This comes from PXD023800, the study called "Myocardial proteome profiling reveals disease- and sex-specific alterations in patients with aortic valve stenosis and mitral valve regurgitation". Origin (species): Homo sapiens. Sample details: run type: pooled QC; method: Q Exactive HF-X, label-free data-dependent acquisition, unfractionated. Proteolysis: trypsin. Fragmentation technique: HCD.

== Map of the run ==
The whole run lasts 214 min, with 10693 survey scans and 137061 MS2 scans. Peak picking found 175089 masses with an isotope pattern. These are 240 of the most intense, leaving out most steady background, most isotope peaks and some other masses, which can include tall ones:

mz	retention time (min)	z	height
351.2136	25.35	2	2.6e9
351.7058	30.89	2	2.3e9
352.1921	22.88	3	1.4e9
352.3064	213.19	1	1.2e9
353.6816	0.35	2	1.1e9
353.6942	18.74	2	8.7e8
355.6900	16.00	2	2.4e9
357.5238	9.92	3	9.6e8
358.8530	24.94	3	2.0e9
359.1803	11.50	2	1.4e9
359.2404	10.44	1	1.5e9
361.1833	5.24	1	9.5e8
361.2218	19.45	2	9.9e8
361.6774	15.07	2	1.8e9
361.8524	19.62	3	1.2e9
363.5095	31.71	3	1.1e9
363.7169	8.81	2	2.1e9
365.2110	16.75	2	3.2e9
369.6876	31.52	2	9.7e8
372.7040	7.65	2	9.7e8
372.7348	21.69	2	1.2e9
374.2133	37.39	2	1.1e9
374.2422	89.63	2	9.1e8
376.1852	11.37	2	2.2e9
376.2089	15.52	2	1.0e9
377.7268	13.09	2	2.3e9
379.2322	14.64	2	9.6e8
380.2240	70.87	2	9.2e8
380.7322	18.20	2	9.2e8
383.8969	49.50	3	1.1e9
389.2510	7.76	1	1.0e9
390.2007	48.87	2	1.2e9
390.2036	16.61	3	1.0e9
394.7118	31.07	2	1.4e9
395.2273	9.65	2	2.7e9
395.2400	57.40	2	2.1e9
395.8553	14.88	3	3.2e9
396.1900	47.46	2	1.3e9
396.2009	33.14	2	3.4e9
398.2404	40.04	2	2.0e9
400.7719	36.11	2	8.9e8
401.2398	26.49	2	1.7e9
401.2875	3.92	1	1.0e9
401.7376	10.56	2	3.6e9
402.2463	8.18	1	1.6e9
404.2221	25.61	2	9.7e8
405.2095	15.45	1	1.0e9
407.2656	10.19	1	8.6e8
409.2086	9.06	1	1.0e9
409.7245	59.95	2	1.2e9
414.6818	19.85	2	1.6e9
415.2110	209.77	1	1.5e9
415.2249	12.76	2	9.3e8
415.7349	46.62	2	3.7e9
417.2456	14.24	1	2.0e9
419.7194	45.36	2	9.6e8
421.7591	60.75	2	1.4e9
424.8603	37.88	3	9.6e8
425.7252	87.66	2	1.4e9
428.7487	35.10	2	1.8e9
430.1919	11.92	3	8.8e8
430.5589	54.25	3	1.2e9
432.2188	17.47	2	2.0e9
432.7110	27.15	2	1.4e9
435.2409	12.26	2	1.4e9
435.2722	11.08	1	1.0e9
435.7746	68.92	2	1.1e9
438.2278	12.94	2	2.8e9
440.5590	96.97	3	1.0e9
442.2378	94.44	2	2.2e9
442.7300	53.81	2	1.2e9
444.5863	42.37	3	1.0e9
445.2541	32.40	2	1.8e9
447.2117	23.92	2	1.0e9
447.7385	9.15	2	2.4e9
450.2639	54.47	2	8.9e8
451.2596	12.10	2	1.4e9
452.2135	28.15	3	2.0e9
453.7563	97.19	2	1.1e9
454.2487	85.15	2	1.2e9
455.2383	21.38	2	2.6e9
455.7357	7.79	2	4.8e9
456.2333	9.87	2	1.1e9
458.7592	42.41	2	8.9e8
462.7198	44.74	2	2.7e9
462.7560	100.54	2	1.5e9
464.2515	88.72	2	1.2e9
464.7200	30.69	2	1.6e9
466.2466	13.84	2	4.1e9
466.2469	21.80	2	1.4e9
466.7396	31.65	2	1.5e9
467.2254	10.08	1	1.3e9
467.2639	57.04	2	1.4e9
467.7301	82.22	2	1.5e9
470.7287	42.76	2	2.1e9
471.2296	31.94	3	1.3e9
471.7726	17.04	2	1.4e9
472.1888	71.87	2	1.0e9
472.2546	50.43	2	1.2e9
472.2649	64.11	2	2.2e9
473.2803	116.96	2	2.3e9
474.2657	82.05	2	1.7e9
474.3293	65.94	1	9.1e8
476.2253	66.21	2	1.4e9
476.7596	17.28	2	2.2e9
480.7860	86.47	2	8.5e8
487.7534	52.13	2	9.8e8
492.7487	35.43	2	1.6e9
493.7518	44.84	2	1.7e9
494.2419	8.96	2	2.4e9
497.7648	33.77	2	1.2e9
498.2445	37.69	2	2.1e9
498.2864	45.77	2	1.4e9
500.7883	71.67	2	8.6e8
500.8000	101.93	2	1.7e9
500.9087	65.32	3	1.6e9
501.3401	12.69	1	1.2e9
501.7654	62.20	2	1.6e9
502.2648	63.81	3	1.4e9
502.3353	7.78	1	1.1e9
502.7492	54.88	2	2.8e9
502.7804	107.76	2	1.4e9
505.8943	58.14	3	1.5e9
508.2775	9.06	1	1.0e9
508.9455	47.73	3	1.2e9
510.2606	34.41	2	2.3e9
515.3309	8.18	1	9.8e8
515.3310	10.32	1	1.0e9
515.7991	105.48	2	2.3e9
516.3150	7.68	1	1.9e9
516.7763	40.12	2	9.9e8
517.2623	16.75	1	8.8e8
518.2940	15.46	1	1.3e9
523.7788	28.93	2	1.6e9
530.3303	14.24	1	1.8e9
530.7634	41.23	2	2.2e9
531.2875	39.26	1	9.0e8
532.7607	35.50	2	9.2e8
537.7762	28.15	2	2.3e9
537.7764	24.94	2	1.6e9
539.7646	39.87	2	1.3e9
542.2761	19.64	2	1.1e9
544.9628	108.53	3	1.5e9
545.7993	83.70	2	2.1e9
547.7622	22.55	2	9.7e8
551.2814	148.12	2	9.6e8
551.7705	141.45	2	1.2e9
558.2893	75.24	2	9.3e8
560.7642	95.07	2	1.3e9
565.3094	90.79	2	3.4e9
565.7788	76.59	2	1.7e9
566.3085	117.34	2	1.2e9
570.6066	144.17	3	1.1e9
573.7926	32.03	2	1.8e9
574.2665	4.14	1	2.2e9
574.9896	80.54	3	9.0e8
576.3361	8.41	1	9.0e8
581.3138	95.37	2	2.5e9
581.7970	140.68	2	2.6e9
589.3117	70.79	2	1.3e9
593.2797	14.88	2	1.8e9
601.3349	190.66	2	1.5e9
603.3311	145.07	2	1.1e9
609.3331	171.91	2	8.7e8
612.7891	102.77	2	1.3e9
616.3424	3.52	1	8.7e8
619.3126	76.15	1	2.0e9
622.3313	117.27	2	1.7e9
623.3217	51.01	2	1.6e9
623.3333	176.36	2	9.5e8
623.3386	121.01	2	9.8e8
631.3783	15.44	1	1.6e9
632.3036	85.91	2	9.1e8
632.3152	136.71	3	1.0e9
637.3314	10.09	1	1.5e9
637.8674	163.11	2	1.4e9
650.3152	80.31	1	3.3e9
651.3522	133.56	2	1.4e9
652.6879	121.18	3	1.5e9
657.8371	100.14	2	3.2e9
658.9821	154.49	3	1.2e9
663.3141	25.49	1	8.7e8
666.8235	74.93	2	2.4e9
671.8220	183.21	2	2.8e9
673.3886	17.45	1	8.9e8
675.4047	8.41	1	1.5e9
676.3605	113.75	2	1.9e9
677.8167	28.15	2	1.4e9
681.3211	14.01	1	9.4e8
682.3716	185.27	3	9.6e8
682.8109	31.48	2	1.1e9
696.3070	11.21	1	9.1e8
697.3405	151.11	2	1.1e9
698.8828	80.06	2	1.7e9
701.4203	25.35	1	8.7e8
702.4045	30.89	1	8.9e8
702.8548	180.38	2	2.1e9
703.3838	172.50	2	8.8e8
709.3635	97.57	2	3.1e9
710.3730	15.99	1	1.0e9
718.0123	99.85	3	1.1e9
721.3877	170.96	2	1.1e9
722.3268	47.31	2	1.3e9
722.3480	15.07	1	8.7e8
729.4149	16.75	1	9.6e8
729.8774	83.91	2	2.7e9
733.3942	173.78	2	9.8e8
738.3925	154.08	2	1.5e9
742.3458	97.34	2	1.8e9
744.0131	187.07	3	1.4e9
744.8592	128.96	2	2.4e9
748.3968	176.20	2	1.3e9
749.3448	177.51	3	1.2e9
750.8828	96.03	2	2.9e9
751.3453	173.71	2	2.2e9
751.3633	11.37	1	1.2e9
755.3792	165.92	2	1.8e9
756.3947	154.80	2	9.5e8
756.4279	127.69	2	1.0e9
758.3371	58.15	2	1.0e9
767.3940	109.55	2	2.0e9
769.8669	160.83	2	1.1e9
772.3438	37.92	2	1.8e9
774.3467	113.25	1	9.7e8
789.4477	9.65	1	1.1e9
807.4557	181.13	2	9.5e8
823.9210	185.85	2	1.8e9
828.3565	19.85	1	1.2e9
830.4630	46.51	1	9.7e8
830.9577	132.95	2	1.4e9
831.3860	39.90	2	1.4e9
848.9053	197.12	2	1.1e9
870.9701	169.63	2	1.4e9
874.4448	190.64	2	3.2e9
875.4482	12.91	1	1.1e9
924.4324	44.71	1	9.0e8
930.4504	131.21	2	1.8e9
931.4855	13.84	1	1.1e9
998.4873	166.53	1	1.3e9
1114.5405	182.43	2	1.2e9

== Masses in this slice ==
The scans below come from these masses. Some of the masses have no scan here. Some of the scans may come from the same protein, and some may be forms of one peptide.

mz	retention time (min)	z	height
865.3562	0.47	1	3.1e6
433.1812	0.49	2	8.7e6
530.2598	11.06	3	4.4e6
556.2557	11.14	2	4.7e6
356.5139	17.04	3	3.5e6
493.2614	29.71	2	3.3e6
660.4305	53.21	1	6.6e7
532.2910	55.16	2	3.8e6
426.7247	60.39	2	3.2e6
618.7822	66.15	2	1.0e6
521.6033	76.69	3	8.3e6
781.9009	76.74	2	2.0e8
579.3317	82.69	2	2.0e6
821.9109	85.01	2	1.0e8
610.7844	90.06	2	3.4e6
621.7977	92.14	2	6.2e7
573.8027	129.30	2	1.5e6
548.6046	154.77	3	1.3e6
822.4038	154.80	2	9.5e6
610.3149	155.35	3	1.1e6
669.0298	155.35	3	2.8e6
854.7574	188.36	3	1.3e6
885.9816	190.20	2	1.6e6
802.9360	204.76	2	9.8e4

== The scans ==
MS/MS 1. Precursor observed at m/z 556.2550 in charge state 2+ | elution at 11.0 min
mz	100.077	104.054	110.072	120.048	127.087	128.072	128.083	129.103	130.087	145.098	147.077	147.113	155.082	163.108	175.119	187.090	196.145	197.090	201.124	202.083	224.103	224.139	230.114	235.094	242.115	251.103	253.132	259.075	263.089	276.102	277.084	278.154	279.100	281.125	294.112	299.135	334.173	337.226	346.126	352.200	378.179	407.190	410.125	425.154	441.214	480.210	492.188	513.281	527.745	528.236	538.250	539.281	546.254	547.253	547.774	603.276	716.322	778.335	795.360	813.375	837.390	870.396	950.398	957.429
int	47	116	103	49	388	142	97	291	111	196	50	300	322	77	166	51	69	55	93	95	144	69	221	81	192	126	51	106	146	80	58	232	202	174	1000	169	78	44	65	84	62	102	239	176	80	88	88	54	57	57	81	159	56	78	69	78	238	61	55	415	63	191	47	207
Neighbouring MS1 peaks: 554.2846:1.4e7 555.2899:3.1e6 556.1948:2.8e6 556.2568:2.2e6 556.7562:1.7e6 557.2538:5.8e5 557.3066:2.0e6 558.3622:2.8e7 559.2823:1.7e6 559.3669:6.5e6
Candidates, best first: unassigned

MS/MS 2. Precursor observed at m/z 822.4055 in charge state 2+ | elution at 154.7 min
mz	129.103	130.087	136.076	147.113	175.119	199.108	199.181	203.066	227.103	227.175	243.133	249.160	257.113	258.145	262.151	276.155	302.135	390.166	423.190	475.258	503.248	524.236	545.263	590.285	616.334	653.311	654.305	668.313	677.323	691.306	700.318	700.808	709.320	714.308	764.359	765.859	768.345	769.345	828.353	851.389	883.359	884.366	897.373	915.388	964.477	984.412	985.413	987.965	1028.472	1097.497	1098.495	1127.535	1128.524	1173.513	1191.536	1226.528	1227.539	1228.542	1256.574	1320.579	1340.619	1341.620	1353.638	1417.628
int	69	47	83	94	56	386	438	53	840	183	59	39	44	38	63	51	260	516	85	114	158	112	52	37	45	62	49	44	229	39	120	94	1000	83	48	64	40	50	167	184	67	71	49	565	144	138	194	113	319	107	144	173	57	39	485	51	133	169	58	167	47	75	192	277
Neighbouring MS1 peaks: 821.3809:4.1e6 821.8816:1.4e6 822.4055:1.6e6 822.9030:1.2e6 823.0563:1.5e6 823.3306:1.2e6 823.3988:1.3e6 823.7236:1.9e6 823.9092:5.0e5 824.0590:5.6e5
Candidates, best first:
* ILPEYLSNW[Trp->Kynurenin]TM[Oxidation]EK, highly likely, 90%
From: Apoptosis-inducing factor 1, mitochondrial (AIFM1, O95831)
Explained peaks:
y1 147.11
y2 276.16
y3 423.19
y4 524.24
y5 714.31
y6 828.35
y7 915.39
y8 1028.47
y9 1191.54
y10 1320.58
y11 1417.63
y11²⁺ 709.32
y12²⁺ 765.86
b2 227.18
b5 616.33
y1-H2O 129.10
y1-NH3 130.09
y2-H2O 258.15
y6-CH4SO 764.36
y7-CH4SO 851.39
y7-H2O 897.37
y8-CH4SO 964.48
y9-CH4SO 1127.54
y9-H2O 1173.51
y10-CH4SO 1256.57
y11-CH4SO 1353.64
y11-CH4SO²⁺ 677.32
y11-H2O²⁺ 700.32
y11-NH3²⁺ 700.81
a2 199.18
int(PE-CO) 199.11
int(PE) 227.10
int(PEY) 390.17
int(LPEY) 503.25
int(PEYLS) 590.29
imm(Y) 136.08

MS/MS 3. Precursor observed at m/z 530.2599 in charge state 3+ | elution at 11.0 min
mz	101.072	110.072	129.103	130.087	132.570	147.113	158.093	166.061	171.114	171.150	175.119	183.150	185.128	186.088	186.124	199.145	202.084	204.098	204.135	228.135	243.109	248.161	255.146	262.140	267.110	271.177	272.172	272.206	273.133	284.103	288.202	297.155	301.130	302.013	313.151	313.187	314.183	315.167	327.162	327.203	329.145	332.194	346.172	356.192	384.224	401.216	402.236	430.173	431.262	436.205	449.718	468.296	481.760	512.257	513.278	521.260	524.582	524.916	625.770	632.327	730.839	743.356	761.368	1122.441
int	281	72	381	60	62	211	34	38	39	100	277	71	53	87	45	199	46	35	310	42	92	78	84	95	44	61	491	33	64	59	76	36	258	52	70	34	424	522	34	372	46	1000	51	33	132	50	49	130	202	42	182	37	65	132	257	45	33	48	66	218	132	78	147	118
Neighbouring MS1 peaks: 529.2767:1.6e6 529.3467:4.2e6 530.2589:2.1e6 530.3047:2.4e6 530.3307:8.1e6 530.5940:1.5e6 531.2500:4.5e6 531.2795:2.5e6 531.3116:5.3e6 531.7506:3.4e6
Candidates, best first:
* KPLKPC[Carbamidomethyl]C[Carbamidomethyl]AC[Carbamidomethyl]PETK, highly likely, 90%
From: Cytochrome c oxidase copper chaperone (COX17, Q14061)
Explained peaks:
y1 147.11
y2 248.16
y9 1122.44
y10²⁺ 625.77
y12²⁺ 730.84
y1-H2O 129.10
y1-NH3 130.09
precursor-NH3³⁺ 524.58
precursor-NH3³⁺+i 524.92

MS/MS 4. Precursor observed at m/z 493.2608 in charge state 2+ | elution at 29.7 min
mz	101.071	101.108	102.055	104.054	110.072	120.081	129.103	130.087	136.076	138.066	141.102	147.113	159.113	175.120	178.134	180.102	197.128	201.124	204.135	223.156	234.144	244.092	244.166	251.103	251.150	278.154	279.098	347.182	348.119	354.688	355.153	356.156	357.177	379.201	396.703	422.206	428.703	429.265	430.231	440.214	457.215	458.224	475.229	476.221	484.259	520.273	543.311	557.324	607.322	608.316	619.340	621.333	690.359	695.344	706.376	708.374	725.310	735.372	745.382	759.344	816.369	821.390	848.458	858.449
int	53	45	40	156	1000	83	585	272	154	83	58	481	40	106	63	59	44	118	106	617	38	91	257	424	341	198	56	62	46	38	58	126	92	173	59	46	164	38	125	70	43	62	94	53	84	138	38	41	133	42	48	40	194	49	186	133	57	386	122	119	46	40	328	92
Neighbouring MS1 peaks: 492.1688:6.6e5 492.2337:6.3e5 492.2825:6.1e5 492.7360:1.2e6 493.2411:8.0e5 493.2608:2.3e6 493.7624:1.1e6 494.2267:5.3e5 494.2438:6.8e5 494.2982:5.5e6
Candidates, best first:
* HINELTMK, almost certain, 99%
From: TBC1 domain family member 17 (TBC1D17, Q9HA65)
Explained peaks:
y1 147.11
y2 278.15
y3 379.20
y5 621.33
y6 735.37
y7 848.46
b2 251.15
b5 607.32
b6 708.37
b6²⁺ 354.69
y1-H2O 129.10
y1-NH3 130.09
b3-H2O 347.18
b4-H2O 476.22
b6-H2O 690.36
a2 223.16
precursor-H2O²⁺ 484.26
int(NE) 244.09
int(INE) 357.18
int(NELT) 458.22
imm(K) 101.11
imm(E) 102.06
imm(M) 104.05
imm(H) 110.07

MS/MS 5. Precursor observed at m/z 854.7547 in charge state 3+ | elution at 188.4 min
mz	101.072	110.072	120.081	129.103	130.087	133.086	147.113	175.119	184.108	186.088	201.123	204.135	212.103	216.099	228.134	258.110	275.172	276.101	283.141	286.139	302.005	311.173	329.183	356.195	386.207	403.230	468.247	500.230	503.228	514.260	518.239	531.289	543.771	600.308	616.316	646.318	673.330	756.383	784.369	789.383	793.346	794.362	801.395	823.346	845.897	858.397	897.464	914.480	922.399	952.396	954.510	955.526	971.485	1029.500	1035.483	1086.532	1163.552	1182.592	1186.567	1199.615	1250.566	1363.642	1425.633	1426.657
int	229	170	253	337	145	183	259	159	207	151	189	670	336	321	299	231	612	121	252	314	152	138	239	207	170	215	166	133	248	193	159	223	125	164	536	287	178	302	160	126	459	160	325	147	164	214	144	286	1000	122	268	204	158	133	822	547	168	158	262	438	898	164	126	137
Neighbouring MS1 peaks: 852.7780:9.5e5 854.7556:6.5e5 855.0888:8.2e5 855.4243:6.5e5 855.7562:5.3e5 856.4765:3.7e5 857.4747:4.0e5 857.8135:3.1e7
Candidates, best first:
* VQQM[Oxidation]IGQIDGLISQLEM[Oxidation]DQQAGK, almost certain, 99%
From: Mitochondrial proton/calcium exchanger protein (LETM1, O95202)
Explained peaks:
y1 147.11
y2 204.14
y3 275.17
y4 403.23
y5 531.29
y6 646.32
y7 793.35
y8 922.40
y9 1035.48
y9²⁺ 518.24
y10 1163.55
y11 1250.57
y12 1363.64
b2 228.13
b3 356.20
b4 503.23
b5 616.32
b6 673.33
b7 801.40
b8 914.48
b9 1029.50
b10 1086.53
b11 1199.62
y1-H2O 129.10
y1-NH3 130.09
y4-NH3 386.21
y5-NH3 514.26
y8-CH4SO 858.40
y9-CH4SO 971.49
y11-CH4SO 1186.57
b7-NH3 784.37
b8-NH3 897.46
b11-NH3 1182.59
int(GQ) 186.09
int(IS) 201.12
int(SQ) 216.10
int(QM[Oxidation]) 276.10
int(IDG) 286.14
int(ISQ-H2O) 311.17
int(ISQ) 329.18
imm(Q) 101.07

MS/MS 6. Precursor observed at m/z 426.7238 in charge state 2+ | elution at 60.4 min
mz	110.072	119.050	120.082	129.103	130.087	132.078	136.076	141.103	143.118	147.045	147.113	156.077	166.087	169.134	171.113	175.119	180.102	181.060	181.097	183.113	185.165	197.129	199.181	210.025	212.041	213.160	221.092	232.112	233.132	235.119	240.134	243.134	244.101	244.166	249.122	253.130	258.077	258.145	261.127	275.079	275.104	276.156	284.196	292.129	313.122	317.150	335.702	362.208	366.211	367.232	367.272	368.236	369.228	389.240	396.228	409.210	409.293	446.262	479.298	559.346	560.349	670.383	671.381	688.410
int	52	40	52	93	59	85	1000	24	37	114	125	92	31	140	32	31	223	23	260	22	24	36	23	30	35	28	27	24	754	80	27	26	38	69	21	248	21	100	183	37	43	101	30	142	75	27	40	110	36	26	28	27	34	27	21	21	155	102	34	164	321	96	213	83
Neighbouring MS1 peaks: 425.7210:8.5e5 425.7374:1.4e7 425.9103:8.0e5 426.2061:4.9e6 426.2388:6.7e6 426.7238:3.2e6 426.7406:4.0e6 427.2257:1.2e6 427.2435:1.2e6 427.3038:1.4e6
Candidates, best first:
* NC[Carbamidomethyl]VILPH, more likely than not, 70%
From: Glyoxylate reductase/hydroxypyruvate reductase (GRHPR, Q9UBQ7), if the peptide is right
Explained peaks:
y1 156.08
y2 253.13
y3 366.21
y4 479.30
b2 275.08
y2-H2O 235.12
imm(H) 110.07

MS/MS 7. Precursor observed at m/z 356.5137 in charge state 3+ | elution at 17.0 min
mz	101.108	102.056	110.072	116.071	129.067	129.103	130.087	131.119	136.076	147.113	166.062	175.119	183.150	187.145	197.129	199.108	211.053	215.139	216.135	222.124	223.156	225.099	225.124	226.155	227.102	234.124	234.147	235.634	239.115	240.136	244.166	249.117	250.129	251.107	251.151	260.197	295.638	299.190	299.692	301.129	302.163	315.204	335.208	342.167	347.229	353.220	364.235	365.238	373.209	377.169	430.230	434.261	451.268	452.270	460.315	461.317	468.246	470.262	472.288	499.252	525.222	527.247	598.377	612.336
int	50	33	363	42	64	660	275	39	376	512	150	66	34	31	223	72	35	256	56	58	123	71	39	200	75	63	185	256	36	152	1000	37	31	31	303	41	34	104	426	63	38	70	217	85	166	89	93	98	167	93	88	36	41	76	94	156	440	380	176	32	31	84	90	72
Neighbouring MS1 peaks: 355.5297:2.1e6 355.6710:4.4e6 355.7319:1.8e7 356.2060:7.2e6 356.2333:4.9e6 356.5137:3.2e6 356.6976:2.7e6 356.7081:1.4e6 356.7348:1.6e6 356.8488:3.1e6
Candidates, best first: unidentified

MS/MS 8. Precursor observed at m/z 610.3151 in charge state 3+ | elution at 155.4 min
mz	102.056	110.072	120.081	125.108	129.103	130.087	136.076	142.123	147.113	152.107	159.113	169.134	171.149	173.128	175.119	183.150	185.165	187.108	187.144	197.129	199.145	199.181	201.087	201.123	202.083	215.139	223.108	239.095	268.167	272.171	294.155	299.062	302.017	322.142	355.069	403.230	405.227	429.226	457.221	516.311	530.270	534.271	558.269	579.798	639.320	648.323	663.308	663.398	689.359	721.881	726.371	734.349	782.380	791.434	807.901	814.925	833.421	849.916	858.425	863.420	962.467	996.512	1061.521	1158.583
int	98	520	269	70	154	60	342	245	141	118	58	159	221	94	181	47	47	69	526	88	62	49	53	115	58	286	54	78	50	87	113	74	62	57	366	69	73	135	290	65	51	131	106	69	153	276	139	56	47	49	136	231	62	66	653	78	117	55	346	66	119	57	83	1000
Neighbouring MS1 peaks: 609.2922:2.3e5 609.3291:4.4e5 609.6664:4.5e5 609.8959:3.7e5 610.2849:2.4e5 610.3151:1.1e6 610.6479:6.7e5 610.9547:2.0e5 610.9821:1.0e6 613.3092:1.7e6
Candidates, best first:
* LTYGVHPVEVAEEVMR, almost certain, 99%
From: Dehydrogenase/reductase SDR family member 7C (DHRS7C, A6NNS2)
Explained peaks:
y1 175.12
y3 405.23
y4 534.27
y5 663.31
y6 734.35
y7 833.42
y8 962.47
y9 1061.52
y10 1158.58
y10²⁺ 579.80
y13²⁺ 726.37
y14²⁺ 807.90
y15²⁺ 858.43
b2 215.14
b9 996.51
y15-NH3²⁺ 849.92
b2-H2O 197.13
a2 187.14
int(AE) 201.09
int(GVH) 294.16
int(TYG) 322.14
int(YGVH) 457.22
imm(E) 102.06
imm(H) 110.07
imm(Y) 136.08

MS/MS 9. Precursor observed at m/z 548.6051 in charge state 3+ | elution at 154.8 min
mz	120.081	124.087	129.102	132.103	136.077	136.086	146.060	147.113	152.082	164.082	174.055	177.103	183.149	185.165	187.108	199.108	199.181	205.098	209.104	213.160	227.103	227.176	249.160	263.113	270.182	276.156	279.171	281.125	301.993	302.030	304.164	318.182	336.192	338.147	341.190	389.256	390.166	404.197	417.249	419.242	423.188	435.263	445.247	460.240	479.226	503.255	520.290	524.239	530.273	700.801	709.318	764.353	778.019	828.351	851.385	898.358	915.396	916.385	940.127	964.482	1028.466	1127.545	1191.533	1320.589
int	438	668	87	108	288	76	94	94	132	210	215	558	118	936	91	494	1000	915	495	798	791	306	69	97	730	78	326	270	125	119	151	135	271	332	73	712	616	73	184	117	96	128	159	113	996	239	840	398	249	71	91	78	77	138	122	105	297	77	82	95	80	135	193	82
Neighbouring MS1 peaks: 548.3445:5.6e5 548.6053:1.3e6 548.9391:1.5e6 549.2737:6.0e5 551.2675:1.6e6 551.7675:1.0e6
Same neutral mass as scan 2, in a different charge state and at about the same time. Recurring here: scan 2's y3, y4, y6, y7, y8, y9, y10 and y11²⁺.
Candidates, best first:
* ILPEYLSNW[Trp->Kynurenin]TM[Oxidation]EK, more likely than not, 75%
From: Apoptosis-inducing factor 1, mitochondrial (AIFM1, O95831), if the peptide is right
Explained peaks:
y1 147.11
y2 276.16
y3 423.19
y4 524.24
y6 828.35
y7 915.40
y8 1028.47
y9 1191.53
y10 1320.59
y11²⁺ 709.32
b2 227.18
y1-H2O 129.10
y4-CH4SO 460.24
y6-CH4SO 764.35
y7-CH4SO 851.39
y7-NH3 898.36
y9-CH4SO 1127.55
y11-NH3²⁺ 700.80
b4-H2O 435.26
a2 199.18
imm(Y) 136.08

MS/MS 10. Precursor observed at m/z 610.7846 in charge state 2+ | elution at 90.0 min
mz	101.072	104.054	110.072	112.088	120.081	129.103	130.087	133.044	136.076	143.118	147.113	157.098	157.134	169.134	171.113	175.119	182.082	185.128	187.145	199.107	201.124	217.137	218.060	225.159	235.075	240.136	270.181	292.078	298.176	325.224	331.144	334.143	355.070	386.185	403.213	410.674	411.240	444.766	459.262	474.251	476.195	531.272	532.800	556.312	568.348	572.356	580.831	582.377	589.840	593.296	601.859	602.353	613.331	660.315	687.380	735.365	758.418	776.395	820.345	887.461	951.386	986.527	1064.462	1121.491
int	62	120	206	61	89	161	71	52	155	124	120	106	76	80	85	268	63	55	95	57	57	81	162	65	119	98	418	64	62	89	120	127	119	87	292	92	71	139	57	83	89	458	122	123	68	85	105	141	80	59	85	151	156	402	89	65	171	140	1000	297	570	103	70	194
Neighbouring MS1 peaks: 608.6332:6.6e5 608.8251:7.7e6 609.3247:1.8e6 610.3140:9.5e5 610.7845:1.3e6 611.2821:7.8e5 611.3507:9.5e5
Candidates, best first:
* VGLMC[Carbamidomethyl]EGAPMR, almost certain, 99%
From: Aminomethyltransferase, mitochondrial (AMT, P48728)
Explained peaks:
y1 175.12
y3 403.21
y4 474.25
y5 531.27
y6 660.32
y7 820.35
y7²⁺ 410.67
y8 951.39
y8²⁺ 476.20
y9 1064.46
y10 1121.49
b2 157.10
b3 270.18
y3-NH3 386.19
a2 129.10
int(GL-CO) 143.12
int(GL) 171.11
int(MC[Carbamidomethyl]) 292.08
imm(M) 104.05
imm(R-NH3) 112.09
imm(C(cam)) 133.04
Apparently also in the isolation window: GC[Carbamidomethyl]LLYGPPGTGK/2 at m/z 610.31, with y1 147.11, b2 218.06, b3 331.14, y6 556.31, y7 613.33, y8 776.40

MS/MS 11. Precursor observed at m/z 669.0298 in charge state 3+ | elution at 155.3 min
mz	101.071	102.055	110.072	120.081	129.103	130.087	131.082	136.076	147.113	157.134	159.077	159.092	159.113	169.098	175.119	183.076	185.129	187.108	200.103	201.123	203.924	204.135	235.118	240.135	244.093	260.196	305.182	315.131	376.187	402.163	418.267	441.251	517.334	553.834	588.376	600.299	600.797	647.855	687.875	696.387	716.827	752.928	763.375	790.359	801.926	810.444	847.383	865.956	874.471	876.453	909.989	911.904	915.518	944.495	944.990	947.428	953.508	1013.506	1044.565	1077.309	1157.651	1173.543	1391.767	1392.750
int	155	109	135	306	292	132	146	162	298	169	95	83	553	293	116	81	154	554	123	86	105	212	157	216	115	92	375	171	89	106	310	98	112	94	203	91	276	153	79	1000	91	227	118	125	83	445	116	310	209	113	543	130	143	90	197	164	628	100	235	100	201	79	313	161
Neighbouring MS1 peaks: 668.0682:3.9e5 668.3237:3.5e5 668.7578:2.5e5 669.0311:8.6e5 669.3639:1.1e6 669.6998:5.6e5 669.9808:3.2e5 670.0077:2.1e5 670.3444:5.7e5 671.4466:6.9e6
Candidates, best first:
* VSAQDLPHIENGGVAVLTGK, almost certain, 99%
From: Apoptosis-inducing factor 1, mitochondrial (AIFM1, O95831)
Explained peaks:
y1 147.11
y2 204.14
y3 305.18
y4 418.27
y5 517.33
y6 588.38
y10 915.52
y11 1044.57
y12 1157.65
y13²⁺ 647.86
y14 1391.77
y14²⁺ 696.39
y15²⁺ 752.93
y16²⁺ 810.44
y17²⁺ 874.47
y18²⁺ 909.99
y19²⁺ 953.51
b2 187.11
y1-H2O 129.10
y1-NH3 130.09
y4-NH3²⁺ 201.12
y14-NH3²⁺ 687.88
y16-NH3²⁺ 801.93
y17-NH3²⁺ 865.96
y19-NH3²⁺ 944.99
b2-H2O 169.10
b3-H2O 240.14
b9-NH3 944.50
a2 159.11
int(SA-CO) 131.08
int(SA) 159.08
int(AQ) 200.10
int(PH) 235.12
int(QD) 244.09
int(AQD) 315.13
int(SAQD) 402.16
imm(Q) 101.07
imm(E) 102.06
imm(H) 110.07

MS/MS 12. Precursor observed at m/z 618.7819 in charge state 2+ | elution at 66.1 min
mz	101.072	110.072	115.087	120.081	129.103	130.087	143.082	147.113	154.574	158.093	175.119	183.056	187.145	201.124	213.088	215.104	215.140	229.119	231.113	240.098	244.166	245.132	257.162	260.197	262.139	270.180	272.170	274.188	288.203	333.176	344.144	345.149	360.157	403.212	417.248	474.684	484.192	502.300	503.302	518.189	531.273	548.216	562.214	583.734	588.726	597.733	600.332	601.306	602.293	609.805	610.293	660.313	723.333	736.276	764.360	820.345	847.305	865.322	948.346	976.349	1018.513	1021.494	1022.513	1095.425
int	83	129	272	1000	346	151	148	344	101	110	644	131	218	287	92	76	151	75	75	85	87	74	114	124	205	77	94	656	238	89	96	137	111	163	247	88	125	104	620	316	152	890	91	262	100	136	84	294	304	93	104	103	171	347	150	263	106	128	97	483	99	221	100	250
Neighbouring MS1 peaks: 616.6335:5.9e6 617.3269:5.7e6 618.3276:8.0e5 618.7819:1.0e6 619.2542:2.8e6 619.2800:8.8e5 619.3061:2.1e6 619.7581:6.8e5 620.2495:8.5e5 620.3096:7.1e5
Against scan 10, this peptide measures about 15.99 Da heavier. Shared peaks include that scan's b3, y1, y3, y5, y6 and y7. Moved by the same mass, divided by the ion's charge: that scan's y8²⁺ to 484.19.
Candidates, best first:
* VGLM[Oxidation]C[Carbamidomethyl]EGAPMR, highly likely, 90%
From: Aminomethyltransferase, mitochondrial (AMT, P48728)
Explained peaks:
y1 175.12
y3 403.21
y5 531.27
y6 660.31
y7 820.35
y8²⁺ 484.19
b3 270.18
y1-NH3 158.09
a2 129.10

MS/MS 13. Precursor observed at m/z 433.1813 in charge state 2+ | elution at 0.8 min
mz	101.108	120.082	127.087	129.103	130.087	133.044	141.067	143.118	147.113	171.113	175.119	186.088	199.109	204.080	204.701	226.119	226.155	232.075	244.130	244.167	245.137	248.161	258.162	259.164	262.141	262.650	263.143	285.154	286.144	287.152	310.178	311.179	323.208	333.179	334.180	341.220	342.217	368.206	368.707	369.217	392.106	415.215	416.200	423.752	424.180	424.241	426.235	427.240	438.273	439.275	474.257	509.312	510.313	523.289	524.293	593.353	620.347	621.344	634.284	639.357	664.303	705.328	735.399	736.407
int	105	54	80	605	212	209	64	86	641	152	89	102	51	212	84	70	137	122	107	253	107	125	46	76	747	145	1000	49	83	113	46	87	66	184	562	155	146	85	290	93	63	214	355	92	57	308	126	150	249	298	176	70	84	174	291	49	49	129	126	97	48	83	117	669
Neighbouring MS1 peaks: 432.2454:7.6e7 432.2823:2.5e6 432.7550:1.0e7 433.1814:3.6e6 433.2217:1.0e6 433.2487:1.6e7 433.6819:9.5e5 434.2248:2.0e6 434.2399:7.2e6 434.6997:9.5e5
Candidates, best first:
* C[Carbamidomethyl]AC[Carbamidomethyl]PETK, highly likely, 95%
From: Cytochrome c oxidase copper chaperone (COX17, Q14061)
Explained peaks:
y1 147.11
y2 248.16
y4 474.26
y5 634.28
y6 705.33
b2 232.08
b3 392.11
y1-H2O 129.10
y1-NH3 130.09
a1 133.04
a2 204.08
precursor-H2O²⁺ 424.18
imm(K) 101.11

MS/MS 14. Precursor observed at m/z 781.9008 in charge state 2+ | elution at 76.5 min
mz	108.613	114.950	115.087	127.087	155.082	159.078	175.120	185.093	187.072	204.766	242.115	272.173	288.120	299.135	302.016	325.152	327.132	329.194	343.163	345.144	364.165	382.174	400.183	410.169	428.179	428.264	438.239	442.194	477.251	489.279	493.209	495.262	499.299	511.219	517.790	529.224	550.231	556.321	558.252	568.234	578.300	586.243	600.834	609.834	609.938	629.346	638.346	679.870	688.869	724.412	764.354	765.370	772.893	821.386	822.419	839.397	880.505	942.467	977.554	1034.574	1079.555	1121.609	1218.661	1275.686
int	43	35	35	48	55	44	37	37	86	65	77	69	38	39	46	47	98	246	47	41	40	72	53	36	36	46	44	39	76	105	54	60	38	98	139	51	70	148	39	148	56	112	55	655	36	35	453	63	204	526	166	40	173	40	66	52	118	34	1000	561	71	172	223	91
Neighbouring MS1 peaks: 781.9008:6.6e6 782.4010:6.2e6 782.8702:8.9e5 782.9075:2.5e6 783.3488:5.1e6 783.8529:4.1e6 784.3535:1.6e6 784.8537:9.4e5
Candidates, best first:
* GETGPSGPVGPAGAVGPR, almost certain, 99%
From: Collagen alpha-2(I) chain (COL1A2, P08123)
Explained peaks:
y1 175.12
y2 272.17
y3 329.19
y4 428.26
y5 499.30
y6 556.32
y8 724.41
y10 880.51
y11 977.55
y11²⁺ 489.28
y12 1034.57
y12²⁺ 517.79
y13 1121.61
y14 1218.66
y14²⁺ 609.83
y15 1275.69
y15²⁺ 638.35
y16²⁺ 688.87
b2 187.07
b3 288.12
b4 345.14
b5 442.19
b6 529.22
b7 586.24
b10 839.40
y14-H2O²⁺ 600.83
y15-H2O²⁺ 629.35
y16-H2O²⁺ 679.87
b4-H2O 327.13
b6-H2O 511.22
b7-H2O 568.23
b9-H2O 764.35
b10-H2O 821.39
a2 159.08
a7 558.25
precursor-H2O²⁺ 772.89
int(GP-CO) 127.09
int(GP) 155.08
int(PS) 185.09
int(GPS) 242.12
int(GPSG) 299.14
int(TGPS) 343.16
int(PSGPV) 438.24

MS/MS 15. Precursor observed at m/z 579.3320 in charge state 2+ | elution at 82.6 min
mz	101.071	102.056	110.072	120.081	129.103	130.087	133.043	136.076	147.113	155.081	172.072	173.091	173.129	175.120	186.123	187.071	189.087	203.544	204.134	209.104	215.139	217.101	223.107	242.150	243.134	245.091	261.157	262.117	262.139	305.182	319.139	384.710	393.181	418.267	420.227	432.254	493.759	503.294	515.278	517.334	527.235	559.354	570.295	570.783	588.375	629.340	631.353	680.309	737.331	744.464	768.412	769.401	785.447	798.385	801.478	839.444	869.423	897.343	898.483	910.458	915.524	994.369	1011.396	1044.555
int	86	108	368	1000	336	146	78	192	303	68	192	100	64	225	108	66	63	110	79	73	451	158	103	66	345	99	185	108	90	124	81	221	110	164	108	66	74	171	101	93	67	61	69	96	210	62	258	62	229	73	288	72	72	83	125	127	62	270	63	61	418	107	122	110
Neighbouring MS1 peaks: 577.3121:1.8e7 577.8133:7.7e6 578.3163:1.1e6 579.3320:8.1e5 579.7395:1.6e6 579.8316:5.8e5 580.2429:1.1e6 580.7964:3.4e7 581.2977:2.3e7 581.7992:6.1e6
Compared with scan 11, the neutral mass is about 847.42 Da lighter. Shared peaks include scan 11's y1, y2, y3, y4, y5, y6, y10 and y11.
Candidates, best first:
* IENGGVAVLTGK, almost certain, 99%
From: Apoptosis-inducing factor 1, mitochondrial (AIFM1, O95831)
Explained peaks:
y1 147.11
y2 204.13
y3 305.18
y4 418.27
y5 517.33
y6 588.38
y8 744.46
y9 801.48
y10 915.52
y11 1044.56
b2 243.13
b6 570.30
y1-H2O 129.10
y1-NH3 130.09
y2-H2O 186.12
a2 215.14
imm(E) 102.06

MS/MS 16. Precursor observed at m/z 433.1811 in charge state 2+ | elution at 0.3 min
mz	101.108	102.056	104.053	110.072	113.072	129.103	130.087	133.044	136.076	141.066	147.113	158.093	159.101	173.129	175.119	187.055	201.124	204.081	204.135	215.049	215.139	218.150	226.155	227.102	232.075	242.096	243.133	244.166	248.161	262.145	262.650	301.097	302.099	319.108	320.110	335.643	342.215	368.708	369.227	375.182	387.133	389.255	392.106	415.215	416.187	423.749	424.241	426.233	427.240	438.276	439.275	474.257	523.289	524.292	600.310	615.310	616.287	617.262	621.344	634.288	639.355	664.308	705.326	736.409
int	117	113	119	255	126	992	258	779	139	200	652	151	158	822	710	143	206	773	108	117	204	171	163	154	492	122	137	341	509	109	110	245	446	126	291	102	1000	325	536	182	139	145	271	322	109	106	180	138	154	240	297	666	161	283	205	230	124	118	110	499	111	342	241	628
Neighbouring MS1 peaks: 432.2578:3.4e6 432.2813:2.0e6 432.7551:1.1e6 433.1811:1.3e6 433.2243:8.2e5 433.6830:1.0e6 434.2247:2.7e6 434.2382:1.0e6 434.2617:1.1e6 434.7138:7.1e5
Same precursor as scan 13. Recurring here: that scan's b2, b3, y1, y2, y4, y5 and y6.
Candidates, best first:
* C[Carbamidomethyl]AC[Carbamidomethyl]PETK, almost certain, 98%
From: Cytochrome c oxidase copper chaperone (COX17, Q14061)
Explained peaks:
y1 147.11
y2 248.16
y4 474.26
y5 634.29
y6 705.33
b2 232.08
b3 392.11
y1-H2O 129.10
y1-NH3 130.09
y5-NH3 617.26
a1 133.04
a2 204.08
int(C[Carbamidomethyl]PE) 387.13
imm(K) 101.11
imm(E) 102.06

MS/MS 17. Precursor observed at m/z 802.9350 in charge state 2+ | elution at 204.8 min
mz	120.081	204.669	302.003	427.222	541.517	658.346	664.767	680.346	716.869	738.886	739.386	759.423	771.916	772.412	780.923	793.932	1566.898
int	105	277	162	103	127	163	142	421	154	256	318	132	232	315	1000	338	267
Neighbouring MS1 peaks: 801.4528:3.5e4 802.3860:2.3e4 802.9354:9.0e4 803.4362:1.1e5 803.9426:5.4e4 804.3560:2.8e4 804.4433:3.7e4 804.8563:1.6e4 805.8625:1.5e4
Candidates, best first: no confident match

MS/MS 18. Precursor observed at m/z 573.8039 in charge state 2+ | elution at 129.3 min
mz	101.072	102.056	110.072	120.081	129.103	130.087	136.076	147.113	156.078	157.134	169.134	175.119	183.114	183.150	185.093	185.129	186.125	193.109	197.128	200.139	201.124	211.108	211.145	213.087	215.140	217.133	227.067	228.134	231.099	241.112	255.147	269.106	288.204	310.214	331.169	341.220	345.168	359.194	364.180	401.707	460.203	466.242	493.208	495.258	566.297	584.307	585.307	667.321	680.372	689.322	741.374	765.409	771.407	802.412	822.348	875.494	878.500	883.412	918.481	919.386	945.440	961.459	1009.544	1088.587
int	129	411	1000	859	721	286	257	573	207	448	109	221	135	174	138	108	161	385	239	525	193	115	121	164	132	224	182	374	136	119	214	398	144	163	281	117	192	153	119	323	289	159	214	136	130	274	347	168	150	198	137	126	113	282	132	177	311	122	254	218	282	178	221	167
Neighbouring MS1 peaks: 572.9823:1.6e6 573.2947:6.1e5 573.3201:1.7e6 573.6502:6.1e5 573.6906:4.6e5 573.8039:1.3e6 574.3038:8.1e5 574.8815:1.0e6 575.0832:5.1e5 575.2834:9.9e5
Candidates, best first:
* HMLADVFSVK, almost certain, 99%
From: Translin-associated protein X (TSNAX, Q99598)
Explained peaks:
y1 147.11
y7 765.41
y8 878.50
y9 1009.54
b2 269.11
b6 667.32
y1-H2O 129.10
y1-NH3 130.09
b3-H2O 364.18
b8-H2O 883.41
a2 241.11
imm(H) 110.07
imm(F) 120.08

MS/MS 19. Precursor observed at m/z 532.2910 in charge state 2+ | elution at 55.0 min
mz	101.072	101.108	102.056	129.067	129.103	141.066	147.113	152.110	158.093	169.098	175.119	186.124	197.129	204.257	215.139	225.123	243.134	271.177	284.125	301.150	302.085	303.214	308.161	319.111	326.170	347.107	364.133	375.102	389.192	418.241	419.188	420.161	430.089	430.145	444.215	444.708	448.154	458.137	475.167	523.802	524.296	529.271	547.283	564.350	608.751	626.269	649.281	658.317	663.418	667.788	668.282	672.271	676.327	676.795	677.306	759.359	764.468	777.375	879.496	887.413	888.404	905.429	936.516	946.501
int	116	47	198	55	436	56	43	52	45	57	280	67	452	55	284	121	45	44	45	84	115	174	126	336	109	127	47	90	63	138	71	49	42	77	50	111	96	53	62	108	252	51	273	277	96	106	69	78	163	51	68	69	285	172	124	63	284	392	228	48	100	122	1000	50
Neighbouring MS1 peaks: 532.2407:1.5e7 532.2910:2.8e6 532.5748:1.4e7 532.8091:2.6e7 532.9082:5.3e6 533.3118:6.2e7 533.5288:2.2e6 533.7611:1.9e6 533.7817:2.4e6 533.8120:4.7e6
Candidates, best first: no peptide assigned
Some peaks fit a peptide that may have been co-isolated: KGDTVYILR/2 at m/z 532.81, with y1 175.12, b2 186.12, b3 301.15, y4 564.35, y5 663.42, y6 764.47, y7 879.50, y8 936.52

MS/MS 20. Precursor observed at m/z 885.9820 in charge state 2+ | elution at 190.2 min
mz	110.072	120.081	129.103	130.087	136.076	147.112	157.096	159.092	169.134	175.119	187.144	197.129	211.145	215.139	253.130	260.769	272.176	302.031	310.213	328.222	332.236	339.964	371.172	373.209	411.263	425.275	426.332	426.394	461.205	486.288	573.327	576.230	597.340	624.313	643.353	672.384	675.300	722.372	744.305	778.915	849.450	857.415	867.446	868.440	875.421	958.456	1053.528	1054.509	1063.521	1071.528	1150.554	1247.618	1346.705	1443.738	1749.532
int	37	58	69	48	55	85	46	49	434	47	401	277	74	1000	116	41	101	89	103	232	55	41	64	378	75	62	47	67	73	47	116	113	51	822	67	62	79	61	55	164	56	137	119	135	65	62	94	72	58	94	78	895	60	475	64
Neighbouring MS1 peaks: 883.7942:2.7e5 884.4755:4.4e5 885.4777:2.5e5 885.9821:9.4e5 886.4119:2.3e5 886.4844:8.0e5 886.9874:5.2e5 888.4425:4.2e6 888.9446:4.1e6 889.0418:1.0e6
Candidates, best first:
* TLLPVPSFEDVSIPEK, almost certain, 99%
From: Large ribosomal subunit protein uL16m (MRPL16, Q9NX20)
Explained peaks:
y1 147.11
y3 373.21
y4 486.29
y5 573.33
y6 672.38
y9 1063.52
y10 1150.55
y11 1247.62
y11²⁺ 624.31
y12 1346.71
y13 1443.74
y13²⁺ 722.37
y14²⁺ 778.92
b2 215.14
b3 328.22
b4 425.28
y1-H2O 129.10
y1-NH3 130.09
b2-H2O 197.13
b3-H2O 310.21
a2 187.14
int(LP) 211.15
int(PSFE) 461.21
int(PSFED) 576.23
int(PSFEDV) 675.30
imm(F) 120.08

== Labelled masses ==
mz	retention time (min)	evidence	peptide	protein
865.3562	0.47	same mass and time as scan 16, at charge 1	C[Carbamidomethyl]AC[Carbamidomethyl]PETK	COX17
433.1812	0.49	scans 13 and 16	C[Carbamidomethyl]AC[Carbamidomethyl]PETK	COX17
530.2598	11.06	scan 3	KPLKPC[Carbamidomethyl]C[Carbamidomethyl]AC[Carbamidomethyl]PETK	COX17
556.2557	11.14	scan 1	unlabelled	-
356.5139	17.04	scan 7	unlabelled	-
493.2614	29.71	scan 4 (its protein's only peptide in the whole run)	HINELTMK	TBC1D17 (rests on one peptide)
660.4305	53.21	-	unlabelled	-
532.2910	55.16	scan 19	unlabelled	-
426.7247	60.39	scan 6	NC[Carbamidomethyl]VILPH (uncertain)	GRHPR, if the peptide is right
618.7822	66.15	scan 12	VGLM[Oxidation]C[Carbamidomethyl]EGAPMR	AMT
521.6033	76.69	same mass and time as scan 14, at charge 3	GETGPSGPVGPAGAVGPR	COL1A2
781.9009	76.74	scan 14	GETGPSGPVGPAGAVGPR	COL1A2
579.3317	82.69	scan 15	IENGGVAVLTGK	AIFM1
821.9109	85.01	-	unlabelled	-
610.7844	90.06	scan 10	VGLMC[Carbamidomethyl]EGAPMR	AMT
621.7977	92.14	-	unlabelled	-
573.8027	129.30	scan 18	HMLADVFSVK	TSNAX
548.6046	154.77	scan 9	ILPEYLSNW[Trp->Kynurenin]TM[Oxidation]EK (uncertain)	AIFM1, if the peptide is right
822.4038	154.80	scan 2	ILPEYLSNW[Trp->Kynurenin]TM[Oxidation]EK	AIFM1
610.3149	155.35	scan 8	LTYGVHPVEVAEEVMR	DHRS7C
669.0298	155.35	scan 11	VSAQDLPHIENGGVAVLTGK	AIFM1
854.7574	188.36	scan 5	VQQM[Oxidation]IGQIDGLISQLEM[Oxidation]DQQAGK	LETM1
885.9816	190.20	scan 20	TLLPVPSFEDVSIPEK	MRPL16
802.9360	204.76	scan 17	unlabelled	-

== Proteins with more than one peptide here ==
- Scans 2, 11 and 15: 3 peptides of Apoptosis-inducing factor 1, mitochondrial (AIFM1, O95831). These scans cover residues 212-231 and 343-355 of its 613 residues. Scan 9 may belong here too.
- Scans 3, 13 and 16: 2 peptides of Cytochrome c oxidase copper chaperone (COX17, Q14061). These scans cover residues 18-30 of its 63 residues.